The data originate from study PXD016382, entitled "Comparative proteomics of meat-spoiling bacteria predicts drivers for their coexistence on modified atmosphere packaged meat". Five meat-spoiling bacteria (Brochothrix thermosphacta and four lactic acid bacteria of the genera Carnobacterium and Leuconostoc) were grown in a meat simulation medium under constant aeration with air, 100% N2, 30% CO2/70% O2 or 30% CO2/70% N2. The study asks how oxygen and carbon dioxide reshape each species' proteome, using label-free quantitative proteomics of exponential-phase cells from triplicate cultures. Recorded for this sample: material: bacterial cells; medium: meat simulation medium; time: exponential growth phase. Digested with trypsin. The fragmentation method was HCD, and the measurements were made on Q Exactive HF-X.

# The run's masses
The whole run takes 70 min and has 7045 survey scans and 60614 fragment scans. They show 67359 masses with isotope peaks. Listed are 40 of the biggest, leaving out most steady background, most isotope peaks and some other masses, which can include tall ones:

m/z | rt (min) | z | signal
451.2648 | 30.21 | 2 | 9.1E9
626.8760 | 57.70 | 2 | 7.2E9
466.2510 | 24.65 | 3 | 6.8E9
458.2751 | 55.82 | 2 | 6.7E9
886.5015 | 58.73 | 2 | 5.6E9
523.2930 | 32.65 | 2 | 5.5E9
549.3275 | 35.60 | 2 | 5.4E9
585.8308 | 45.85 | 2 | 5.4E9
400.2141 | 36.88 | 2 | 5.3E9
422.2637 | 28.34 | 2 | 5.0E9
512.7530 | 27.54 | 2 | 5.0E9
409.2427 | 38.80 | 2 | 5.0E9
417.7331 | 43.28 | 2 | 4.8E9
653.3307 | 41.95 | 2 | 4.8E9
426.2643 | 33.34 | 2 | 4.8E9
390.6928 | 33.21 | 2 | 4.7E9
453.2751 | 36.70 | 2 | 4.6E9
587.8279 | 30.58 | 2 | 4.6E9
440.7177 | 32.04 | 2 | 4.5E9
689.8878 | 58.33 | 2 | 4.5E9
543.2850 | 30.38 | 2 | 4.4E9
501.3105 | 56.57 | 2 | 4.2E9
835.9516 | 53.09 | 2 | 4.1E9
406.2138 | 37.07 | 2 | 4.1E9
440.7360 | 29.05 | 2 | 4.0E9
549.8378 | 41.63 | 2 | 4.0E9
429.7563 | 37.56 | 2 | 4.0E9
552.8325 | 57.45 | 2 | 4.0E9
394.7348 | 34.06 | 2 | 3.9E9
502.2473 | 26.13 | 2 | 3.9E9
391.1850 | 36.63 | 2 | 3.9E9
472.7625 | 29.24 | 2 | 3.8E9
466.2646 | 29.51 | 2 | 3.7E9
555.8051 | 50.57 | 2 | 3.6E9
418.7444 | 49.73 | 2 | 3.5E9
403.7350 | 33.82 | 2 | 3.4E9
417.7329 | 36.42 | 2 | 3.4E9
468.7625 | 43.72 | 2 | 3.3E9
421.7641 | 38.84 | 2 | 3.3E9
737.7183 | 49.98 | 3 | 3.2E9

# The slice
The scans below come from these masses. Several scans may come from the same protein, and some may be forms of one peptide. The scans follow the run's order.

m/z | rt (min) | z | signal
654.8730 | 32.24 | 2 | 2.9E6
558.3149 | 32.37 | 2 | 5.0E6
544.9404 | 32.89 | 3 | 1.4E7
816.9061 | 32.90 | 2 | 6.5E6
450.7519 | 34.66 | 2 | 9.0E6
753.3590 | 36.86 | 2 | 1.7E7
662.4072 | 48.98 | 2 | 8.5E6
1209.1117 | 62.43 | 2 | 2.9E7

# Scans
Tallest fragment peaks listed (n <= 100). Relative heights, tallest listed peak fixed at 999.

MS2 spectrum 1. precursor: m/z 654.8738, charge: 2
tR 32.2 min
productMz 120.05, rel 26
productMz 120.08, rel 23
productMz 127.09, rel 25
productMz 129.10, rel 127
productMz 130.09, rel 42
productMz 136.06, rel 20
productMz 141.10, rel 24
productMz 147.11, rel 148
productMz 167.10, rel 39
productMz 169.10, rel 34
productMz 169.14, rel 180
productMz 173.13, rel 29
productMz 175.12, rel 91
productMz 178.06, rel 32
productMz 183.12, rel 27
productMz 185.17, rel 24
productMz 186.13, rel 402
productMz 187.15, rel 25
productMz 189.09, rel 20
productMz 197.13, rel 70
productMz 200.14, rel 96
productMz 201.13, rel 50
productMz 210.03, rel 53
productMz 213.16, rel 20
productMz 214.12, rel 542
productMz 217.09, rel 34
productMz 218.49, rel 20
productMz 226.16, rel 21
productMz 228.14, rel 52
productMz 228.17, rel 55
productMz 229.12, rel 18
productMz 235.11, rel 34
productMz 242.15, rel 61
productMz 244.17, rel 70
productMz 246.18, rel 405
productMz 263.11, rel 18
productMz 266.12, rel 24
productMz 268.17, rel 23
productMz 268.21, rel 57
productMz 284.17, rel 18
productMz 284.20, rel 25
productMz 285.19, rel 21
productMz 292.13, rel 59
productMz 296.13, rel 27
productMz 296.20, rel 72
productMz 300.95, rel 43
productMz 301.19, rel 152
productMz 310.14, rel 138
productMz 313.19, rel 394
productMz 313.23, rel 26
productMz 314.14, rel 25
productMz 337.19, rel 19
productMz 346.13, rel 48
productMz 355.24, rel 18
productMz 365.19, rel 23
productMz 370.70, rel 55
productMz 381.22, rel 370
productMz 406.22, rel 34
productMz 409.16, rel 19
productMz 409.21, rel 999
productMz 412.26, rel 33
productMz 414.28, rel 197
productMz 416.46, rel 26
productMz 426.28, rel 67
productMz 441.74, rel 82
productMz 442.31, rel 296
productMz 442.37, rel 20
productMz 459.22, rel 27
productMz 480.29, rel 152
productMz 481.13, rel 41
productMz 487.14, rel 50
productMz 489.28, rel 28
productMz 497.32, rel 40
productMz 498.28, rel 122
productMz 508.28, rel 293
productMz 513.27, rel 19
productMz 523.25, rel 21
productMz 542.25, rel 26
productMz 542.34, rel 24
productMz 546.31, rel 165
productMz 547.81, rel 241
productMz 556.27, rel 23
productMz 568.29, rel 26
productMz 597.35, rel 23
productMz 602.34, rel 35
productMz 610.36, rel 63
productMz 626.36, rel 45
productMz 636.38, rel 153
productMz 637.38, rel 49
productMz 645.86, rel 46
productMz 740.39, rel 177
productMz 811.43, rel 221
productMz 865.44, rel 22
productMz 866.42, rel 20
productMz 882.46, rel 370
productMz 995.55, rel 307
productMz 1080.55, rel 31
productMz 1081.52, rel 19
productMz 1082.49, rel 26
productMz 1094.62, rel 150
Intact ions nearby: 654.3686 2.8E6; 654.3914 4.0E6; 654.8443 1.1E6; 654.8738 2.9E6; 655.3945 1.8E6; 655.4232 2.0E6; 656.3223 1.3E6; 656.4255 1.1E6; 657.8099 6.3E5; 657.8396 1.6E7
Match: unknown

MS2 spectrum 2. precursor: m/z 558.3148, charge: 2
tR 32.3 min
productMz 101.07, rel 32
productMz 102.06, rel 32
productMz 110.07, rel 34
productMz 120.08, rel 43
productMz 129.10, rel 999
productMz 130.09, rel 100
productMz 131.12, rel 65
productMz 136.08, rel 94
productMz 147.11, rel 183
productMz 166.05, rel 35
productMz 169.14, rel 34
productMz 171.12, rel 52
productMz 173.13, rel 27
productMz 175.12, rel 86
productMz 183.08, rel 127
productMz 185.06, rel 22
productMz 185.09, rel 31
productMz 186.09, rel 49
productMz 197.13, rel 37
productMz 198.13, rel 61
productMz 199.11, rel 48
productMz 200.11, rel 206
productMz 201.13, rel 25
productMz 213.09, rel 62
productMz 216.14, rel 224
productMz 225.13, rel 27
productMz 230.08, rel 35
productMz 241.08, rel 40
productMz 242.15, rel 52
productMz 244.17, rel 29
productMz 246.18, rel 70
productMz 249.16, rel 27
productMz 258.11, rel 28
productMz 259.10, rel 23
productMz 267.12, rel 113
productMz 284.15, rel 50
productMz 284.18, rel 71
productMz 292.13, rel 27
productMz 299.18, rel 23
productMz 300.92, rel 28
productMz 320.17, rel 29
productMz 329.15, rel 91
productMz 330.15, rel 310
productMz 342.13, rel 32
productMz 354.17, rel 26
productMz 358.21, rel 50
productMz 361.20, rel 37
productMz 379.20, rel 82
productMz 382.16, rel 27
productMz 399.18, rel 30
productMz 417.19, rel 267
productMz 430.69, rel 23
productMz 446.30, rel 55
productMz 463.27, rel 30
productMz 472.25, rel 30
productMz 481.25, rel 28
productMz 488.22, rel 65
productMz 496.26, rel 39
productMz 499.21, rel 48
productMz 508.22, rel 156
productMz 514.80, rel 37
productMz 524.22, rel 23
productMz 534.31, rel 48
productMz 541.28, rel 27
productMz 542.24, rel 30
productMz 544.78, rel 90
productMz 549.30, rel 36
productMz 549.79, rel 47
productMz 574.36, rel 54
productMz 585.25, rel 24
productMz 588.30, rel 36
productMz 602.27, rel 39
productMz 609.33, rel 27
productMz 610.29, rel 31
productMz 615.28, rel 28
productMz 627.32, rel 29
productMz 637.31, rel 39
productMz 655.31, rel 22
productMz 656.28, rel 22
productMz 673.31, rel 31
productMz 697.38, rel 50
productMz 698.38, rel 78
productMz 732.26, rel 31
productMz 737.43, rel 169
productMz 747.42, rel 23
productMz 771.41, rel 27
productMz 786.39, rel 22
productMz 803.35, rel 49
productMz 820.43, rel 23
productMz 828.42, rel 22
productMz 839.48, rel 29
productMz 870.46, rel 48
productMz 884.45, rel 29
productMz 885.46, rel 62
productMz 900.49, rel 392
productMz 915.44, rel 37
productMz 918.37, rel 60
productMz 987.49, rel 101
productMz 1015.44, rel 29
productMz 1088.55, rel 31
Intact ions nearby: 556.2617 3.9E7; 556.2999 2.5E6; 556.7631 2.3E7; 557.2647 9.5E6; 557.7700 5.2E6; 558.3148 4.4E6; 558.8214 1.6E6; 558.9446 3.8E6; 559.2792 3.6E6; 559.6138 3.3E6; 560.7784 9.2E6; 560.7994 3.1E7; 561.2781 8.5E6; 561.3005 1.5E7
Match: SKYYQSIVK
Confidence: high, 99%
Alternative assignments: -
Protein: Uncharacterized protein (KII88_07275, A0AB35G042)
Fragment annotation: 101.07 immonium Q, 129.10 y1-H2O, 130.09 y1-NH3, 136.08 immonium Y, 147.11 y1, 198.13 b2-H2O, 199.11 b2-NH3, 216.14 b2, 246.18 y2, 361.20 b3-H2O, 379.20 b3, 446.30 y4, 514.80 y8²⁺, 574.36 y5, 737.43 y6, 900.49 y7

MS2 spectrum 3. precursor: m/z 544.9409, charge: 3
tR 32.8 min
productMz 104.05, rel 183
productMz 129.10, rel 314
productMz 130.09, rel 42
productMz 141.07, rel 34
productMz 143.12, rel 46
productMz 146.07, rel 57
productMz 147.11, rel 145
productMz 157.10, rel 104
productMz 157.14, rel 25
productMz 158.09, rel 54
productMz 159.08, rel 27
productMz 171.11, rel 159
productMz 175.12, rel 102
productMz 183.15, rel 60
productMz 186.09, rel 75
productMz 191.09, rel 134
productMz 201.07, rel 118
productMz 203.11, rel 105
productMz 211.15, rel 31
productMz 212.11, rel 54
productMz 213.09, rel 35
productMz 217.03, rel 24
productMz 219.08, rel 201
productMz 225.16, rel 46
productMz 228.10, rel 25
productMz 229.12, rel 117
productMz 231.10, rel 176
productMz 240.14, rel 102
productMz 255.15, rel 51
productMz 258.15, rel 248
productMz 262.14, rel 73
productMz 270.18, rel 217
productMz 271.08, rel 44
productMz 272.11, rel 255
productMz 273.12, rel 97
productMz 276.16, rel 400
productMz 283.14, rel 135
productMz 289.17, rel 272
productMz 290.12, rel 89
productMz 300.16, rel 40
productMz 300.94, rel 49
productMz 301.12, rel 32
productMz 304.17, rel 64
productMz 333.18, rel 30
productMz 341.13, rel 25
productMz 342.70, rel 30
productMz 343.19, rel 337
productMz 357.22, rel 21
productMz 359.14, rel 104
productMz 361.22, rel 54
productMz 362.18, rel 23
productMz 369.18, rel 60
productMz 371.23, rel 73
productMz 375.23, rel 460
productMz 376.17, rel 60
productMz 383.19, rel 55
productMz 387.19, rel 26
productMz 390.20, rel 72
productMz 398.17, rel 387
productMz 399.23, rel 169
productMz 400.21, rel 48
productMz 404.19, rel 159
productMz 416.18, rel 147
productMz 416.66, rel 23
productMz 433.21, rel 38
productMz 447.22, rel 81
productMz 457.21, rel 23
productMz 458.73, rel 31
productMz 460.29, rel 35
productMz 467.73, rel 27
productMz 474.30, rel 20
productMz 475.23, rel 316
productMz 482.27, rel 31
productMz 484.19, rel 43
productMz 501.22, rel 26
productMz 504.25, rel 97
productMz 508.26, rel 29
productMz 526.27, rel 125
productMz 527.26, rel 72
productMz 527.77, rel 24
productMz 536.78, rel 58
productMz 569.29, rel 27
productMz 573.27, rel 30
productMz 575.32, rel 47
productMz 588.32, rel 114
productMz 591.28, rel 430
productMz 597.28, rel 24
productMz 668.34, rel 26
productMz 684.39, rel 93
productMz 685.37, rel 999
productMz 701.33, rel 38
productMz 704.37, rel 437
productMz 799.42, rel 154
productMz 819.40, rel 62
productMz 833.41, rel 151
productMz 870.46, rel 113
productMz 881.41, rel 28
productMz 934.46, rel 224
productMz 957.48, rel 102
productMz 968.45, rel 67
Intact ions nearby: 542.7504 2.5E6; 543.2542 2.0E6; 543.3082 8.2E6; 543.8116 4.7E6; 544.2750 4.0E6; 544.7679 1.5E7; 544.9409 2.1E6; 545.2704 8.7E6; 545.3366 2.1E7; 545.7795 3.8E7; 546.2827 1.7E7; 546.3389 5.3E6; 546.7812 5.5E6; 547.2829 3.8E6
Match: KNNESQLDEDVVSR
Confidence: fairly high, 90%
Alternative assignments: -
Protein: a variant or close relative of Uncharacterized protein (KII88_07275, A0AB35G042)
Fragment annotation: 158.09 y1-NH3, 175.12 y1, 361.22 y3, 460.29 y4, 573.27 b5, 575.32 y5, 701.33 b6, 704.37 y6, 819.40 y7
Likely interfering peptide: GVTELSAEER, charge 2, m/z 545.78; its peaks: 157.10 b2, 258.15 b3, 304.17 y2, 433.21 y3, 504.25 y4, 591.28 y5, 833.41 y7, 934.46 y8

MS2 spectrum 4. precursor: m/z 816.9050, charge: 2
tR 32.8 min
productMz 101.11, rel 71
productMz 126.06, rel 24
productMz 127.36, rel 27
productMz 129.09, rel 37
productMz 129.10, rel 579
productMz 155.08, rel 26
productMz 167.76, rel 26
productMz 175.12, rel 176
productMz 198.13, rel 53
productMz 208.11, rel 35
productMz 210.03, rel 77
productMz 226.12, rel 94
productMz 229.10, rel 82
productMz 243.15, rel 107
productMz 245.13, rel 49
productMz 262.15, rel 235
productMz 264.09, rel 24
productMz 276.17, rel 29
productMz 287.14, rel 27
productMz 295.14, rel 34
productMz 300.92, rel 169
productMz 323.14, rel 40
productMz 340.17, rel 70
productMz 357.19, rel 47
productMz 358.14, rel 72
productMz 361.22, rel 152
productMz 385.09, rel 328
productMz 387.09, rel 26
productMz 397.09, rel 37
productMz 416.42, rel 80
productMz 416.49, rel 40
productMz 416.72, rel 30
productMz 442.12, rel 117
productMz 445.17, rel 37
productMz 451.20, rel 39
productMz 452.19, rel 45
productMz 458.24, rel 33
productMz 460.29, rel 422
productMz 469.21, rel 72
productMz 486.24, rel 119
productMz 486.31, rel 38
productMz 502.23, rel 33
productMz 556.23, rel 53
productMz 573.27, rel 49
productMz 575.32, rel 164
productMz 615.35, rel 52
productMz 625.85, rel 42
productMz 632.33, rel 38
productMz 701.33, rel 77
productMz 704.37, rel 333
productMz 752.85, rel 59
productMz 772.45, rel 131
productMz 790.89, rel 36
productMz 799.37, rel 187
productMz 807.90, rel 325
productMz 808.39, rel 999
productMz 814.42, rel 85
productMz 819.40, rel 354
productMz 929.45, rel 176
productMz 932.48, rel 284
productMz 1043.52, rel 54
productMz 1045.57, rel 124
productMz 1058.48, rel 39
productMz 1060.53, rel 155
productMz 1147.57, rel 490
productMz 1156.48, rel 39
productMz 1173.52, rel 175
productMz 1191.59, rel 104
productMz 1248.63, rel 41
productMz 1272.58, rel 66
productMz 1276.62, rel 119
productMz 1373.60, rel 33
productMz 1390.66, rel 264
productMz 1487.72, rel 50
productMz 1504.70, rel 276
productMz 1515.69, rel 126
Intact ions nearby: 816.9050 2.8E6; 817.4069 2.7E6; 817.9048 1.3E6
Same neutral mass as scan 3, in a different charge state and at about the same time. Recurring here: scan 3's b5, b6, y1, y3, y4, y5, y6 and y7.
Match: KNNESQLDEDVVSR
Confidence: high, 99%
Alternative assignments: -
Protein: a variant or close relative of Uncharacterized protein (KII88_07275, A0AB35G042)
Fragment annotation: 101.11 a1, 175.12 y1, 226.12 b2-NH3, 229.10 int(NN), 243.15 b2, 245.13 y2-NH3, 262.15 y2, 340.17 b3-NH3, 357.19 b3, 358.14 int(NNE), 361.22 y3, 445.17 int(NNES), 458.24 a4, 460.29 y4, 469.21 b4-NH3, 486.24 b4, 556.23 b5-NH3, 573.27 b5, 575.32 y5, 701.33 b6, 704.37 y6, 752.85 y13²⁺, 807.90 prec-H2O²⁺, 808.39 prec-NH3²⁺, 814.42 b7, 819.40 y7, 929.45 b8, 932.48 y8, 1043.52 y9-NH3, 1058.48 b9, 1060.53 y9, 1147.57 y10, 1156.48 b10-NH3, 1173.52 b10, 1272.58 b11, 1276.62 y11, 1390.66 y12, 1504.70 y13

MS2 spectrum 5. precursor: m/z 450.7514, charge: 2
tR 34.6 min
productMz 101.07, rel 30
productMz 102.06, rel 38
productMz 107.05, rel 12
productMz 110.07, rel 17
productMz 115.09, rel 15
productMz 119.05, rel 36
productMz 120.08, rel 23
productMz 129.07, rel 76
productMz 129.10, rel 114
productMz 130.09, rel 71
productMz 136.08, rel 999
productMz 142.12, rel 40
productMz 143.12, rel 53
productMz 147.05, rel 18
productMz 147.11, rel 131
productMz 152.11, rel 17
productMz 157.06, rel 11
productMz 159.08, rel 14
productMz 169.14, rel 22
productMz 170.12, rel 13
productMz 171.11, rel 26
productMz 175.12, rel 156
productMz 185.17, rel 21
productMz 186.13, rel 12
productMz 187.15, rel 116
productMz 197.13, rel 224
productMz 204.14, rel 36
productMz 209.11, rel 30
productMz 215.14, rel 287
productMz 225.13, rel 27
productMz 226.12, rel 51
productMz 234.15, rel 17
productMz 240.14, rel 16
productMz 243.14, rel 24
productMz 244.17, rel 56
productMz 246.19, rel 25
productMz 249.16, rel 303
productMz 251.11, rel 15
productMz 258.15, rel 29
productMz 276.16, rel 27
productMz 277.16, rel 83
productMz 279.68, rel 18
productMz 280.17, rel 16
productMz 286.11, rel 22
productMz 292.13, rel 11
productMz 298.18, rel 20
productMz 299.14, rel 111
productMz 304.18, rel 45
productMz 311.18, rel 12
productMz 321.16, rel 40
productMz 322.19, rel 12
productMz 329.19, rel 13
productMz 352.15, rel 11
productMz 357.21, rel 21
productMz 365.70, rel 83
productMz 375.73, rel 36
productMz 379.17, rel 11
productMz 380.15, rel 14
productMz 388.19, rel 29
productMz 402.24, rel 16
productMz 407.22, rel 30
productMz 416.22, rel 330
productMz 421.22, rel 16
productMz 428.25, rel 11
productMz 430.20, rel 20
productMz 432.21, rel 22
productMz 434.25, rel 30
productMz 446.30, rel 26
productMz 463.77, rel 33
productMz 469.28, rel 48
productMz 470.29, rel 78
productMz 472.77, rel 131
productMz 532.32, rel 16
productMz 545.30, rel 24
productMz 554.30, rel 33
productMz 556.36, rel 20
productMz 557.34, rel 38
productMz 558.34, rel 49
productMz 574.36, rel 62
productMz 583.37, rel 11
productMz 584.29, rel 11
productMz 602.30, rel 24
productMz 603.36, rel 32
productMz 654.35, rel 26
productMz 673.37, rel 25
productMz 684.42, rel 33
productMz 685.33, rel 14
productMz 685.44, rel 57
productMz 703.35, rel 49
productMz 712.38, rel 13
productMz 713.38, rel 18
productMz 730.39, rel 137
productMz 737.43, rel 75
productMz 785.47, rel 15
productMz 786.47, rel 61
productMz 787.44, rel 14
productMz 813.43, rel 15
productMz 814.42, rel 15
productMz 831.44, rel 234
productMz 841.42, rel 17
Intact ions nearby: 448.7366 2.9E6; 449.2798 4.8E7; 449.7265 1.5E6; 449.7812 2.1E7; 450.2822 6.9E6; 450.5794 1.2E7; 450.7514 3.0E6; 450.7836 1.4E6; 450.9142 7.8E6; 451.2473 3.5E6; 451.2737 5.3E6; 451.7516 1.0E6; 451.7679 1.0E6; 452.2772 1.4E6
Compared with scan 2, this peptide measures about 215.13 Da lighter. The peaks in common include that scan's y1, y2, y4, y5 and y6.
Match: YYQSIVK
Confidence: high, 98%
Alternative assignments: -
Protein: Uncharacterized protein (KII88_07275, A0AB35G042)
Fragment annotation: 101.07 immonium Q, 129.10 y1-H2O, 130.09 y1-NH3, 136.08 immonium Y, 147.11 y1, 215.14 y4-NH3²⁺, 246.19 y2, 299.14 a2, 311.18 int(QSI-H2O), 329.19 int(QSI), 379.17 int(YQS), 428.25 int(QSIV), 446.30 y4, 557.34 y5-NH3, 574.36 y5, 737.43 y6
Likely interfering peptide: EIYLTGDRPTGK, charge 3, m/z 450.58; its peaks: 204.14 y2, 243.14 b2, 402.24 y4, 558.34 y5, 673.37 y6, 730.39 y7, 831.44 y8

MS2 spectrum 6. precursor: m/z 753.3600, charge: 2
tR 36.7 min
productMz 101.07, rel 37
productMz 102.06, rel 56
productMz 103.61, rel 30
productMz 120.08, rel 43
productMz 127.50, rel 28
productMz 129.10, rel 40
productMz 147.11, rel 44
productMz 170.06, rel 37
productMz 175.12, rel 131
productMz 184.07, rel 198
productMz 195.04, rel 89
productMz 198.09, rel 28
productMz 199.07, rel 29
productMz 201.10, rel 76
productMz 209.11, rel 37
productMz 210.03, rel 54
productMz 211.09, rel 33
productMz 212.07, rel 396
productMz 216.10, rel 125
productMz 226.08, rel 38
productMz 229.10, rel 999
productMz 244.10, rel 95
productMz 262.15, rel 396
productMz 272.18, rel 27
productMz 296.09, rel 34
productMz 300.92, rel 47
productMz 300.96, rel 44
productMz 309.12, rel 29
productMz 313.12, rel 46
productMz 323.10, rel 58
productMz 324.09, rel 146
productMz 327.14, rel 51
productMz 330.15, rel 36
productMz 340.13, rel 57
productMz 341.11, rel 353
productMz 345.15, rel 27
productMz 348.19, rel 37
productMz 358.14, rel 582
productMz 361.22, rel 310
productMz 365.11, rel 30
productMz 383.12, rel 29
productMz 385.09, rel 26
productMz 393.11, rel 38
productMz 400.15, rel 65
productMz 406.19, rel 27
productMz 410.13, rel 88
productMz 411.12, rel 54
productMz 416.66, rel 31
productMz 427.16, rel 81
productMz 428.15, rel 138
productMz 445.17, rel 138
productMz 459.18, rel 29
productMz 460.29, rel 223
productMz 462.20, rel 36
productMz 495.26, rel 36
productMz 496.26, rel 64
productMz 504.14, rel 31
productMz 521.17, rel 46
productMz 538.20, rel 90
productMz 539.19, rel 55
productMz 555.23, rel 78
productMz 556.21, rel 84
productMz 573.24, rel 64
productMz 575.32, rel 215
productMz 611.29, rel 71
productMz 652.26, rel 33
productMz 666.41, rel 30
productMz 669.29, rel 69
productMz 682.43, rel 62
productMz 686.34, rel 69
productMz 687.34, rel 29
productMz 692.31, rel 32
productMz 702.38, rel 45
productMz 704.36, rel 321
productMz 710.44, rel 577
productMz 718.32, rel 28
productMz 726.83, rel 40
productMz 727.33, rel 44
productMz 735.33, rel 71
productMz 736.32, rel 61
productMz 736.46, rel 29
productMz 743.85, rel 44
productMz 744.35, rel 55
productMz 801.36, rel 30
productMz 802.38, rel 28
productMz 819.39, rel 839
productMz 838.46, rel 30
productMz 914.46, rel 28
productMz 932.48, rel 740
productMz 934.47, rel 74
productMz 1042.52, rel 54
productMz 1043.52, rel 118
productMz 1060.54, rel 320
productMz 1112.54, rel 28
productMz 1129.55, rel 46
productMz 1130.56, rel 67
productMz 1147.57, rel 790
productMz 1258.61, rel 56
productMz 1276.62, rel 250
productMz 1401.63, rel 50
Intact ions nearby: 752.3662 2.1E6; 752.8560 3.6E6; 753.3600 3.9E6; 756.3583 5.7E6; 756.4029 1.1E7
Match: NNESQLDEDVVSR with an M+1 precursor
Confidence: high, 99%
Alternative assignments: -
Protein: a variant or close relative of Uncharacterized protein (KII88_07275, A0AB35G042)
Fragment annotation: 101.07 immonium Q, 102.06 immonium E, 175.12 y1, 198.09 int(SQ-H2O), 201.10 a2, 211.09 b2-H2O, 212.07 b2-NH3, 216.10 int(SQ), 226.08 int(NE-H2O), 229.10 b2, 244.10 int(NE), 262.15 y2, 327.14 int(ESQ-H2O), 330.15 a3, 340.13 b3-H2O, 341.11 b3-NH3, 345.15 int(ESQ), 358.14 b3, 361.22 y3, 427.16 b4-H2O, 428.15 b4-NH3, 445.17 b4, 459.18 int(DEDV), 460.29 y4, 555.23 b5-H2O, 556.21 b5-NH3, 573.24 b5, 575.32 y5, 669.29 b6-NH3, 687.34 y6-NH3, 704.36 y6, 743.85 prec-H2O²⁺, 744.35 prec-NH3²⁺, 802.38 y7-NH3, 819.39 y7, 914.46 y8-H2O, 932.48 y8, 1042.52 y9-H2O, 1043.52 y9-NH3, 1060.54 y9, 1130.56 y10-NH3, 1147.57 y10, 1258.61 y11-H2O, 1276.62 y11

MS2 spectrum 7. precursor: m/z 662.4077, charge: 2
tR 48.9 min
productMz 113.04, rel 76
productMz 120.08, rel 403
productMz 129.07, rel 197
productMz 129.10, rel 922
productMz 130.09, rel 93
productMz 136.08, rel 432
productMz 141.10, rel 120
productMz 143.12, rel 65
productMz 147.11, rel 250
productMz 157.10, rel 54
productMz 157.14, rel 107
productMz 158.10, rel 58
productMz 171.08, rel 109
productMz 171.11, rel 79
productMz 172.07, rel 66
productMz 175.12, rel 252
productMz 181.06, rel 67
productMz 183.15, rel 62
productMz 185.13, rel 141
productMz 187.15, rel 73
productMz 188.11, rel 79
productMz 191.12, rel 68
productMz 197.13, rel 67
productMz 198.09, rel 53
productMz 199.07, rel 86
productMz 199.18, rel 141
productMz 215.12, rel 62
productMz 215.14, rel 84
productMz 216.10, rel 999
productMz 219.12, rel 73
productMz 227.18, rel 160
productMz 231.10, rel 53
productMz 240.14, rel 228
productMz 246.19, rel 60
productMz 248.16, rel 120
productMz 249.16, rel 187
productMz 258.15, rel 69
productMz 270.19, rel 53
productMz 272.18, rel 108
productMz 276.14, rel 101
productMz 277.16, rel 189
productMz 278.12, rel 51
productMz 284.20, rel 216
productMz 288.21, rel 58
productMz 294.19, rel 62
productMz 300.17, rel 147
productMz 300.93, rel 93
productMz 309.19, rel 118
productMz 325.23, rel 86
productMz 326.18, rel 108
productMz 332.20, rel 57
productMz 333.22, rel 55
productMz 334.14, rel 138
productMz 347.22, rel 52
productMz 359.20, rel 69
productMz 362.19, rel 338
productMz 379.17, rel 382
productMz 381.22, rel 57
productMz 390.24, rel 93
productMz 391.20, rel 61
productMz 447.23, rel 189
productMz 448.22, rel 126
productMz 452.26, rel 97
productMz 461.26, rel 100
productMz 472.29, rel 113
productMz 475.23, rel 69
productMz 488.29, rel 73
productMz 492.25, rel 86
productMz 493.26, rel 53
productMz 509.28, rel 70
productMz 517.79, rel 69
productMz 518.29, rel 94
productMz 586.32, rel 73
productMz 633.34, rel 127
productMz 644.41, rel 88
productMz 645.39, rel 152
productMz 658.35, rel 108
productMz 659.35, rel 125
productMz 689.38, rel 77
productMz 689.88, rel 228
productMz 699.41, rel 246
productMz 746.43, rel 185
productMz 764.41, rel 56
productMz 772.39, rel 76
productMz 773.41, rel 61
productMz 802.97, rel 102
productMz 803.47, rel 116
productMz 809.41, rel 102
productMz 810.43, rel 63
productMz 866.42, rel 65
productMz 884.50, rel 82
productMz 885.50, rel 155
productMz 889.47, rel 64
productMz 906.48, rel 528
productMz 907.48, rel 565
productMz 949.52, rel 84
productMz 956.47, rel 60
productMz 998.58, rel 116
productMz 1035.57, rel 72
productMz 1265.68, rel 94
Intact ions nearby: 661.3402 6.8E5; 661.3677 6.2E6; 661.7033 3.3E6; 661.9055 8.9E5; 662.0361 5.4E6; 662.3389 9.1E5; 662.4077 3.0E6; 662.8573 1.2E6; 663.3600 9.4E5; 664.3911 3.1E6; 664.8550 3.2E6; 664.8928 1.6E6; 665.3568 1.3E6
Match: unassigned

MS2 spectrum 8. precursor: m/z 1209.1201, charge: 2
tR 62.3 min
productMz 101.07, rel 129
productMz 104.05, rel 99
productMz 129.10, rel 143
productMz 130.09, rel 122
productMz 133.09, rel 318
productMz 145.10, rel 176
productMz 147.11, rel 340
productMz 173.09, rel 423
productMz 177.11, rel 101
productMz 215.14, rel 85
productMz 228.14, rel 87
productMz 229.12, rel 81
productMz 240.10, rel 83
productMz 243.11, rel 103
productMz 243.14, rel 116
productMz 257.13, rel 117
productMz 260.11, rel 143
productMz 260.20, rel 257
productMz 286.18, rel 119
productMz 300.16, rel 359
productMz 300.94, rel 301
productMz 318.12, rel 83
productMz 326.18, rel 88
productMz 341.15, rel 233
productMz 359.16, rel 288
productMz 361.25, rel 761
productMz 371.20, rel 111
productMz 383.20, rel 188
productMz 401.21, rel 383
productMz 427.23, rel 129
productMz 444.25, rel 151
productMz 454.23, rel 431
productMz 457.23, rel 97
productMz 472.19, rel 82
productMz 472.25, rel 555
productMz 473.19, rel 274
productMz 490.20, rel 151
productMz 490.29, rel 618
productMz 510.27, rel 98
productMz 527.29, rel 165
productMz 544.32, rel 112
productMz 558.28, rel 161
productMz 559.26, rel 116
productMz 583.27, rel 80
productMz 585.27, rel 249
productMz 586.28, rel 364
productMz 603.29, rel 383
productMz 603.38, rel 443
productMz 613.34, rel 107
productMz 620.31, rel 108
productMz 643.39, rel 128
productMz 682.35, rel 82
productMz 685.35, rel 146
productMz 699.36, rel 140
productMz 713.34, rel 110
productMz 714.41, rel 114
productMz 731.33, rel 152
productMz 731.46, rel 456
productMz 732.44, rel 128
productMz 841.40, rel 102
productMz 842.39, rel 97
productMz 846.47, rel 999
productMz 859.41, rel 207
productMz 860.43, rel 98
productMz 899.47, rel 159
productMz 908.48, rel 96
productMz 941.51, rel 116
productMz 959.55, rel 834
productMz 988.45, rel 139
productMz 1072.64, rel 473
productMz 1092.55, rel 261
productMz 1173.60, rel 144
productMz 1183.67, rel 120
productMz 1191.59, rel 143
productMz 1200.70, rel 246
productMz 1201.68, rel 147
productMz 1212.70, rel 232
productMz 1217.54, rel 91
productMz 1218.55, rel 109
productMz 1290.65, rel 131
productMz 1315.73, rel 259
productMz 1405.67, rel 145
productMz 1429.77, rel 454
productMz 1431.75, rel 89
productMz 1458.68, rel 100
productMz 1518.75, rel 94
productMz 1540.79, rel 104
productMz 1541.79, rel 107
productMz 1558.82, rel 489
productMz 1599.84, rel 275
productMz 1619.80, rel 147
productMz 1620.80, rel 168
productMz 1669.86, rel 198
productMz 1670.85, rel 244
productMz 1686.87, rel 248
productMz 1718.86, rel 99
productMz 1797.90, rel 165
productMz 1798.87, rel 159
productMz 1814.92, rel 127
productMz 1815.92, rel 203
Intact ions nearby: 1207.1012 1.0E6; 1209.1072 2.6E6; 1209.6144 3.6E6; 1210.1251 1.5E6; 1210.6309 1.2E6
Match: TALDAMQQENDQLLDQLETLK
Confidence: fairly high, 90%
Alternative assignments: -
Protein: Uncharacterized protein (KII88_07275, A0AB35G042)
Fragment annotation: 101.07 immonium Q, 104.05 immonium M, 129.10 y1-H2O, 130.09 y1-NH3, 145.10 a2, 147.11 y1, 173.09 b2, 215.14 int(TL), 229.12 int(LD), 243.14 int(LE), 257.13 int(QQ), 260.11 int(MQ), 260.20 y2, 286.18 b3, 300.16 int(ALD), 318.12 int(DAM), 361.25 y3, 371.20 int(QLE), 383.20 b4-H2O, 401.21 b4, 444.25 a5, 454.23 b5-H2O, 472.25 b5, 490.29 y4, 585.27 b6-H2O, 603.29 b6, 603.38 y5, 713.34 b7-H2O, 714.41 y6-NH3, 841.40 b8-H2O, 842.39 b8-NH3, 846.47 y7, 859.41 b8, 899.47 y15-NH3²⁺, 959.55 y8, 988.45 b9, 1072.64 y9, 1183.67 y10-NH3, 1200.70 y10, 1217.54 b11, 1315.73 y11, 1429.77 y12, 1458.68 b13, 1540.79 y13-H2O, 1541.79 y13-NH3, 1558.82 y13, 1669.86 y14-NH3, 1670.85 y14-NH3 M+1, 1686.87 y14, 1797.90 y15-NH3, 1814.92 y15, 1815.92 y15 M+1

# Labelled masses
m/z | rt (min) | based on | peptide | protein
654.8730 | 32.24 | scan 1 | unknown | -
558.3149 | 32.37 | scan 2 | SKYYQSIVK | Uncharacterized protein (A0AB35G042)
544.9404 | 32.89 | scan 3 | KNNESQLDEDVVSR | a variant or close relative of Uncharacterized protein (A0AB35G042)
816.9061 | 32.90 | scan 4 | KNNESQLDEDVVSR | a variant or close relative of Uncharacterized protein (A0AB35G042)
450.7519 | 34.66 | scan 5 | YYQSIVK | Uncharacterized protein (A0AB35G042)
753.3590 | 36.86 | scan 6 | NNESQLDEDVVSR with an M+1 precursor | a variant or close relative of Uncharacterized protein (A0AB35G042)
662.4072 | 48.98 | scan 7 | unknown | -
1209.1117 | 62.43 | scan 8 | TALDAMQQENDQLLDQLETLK | Uncharacterized protein (A0AB35G042)

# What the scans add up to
- Scans 2, 3, 4, 5, 6 and 8: 5 peptides of Uncharacterized protein (KII88_07275, A0AB35G042) or of its close relatives.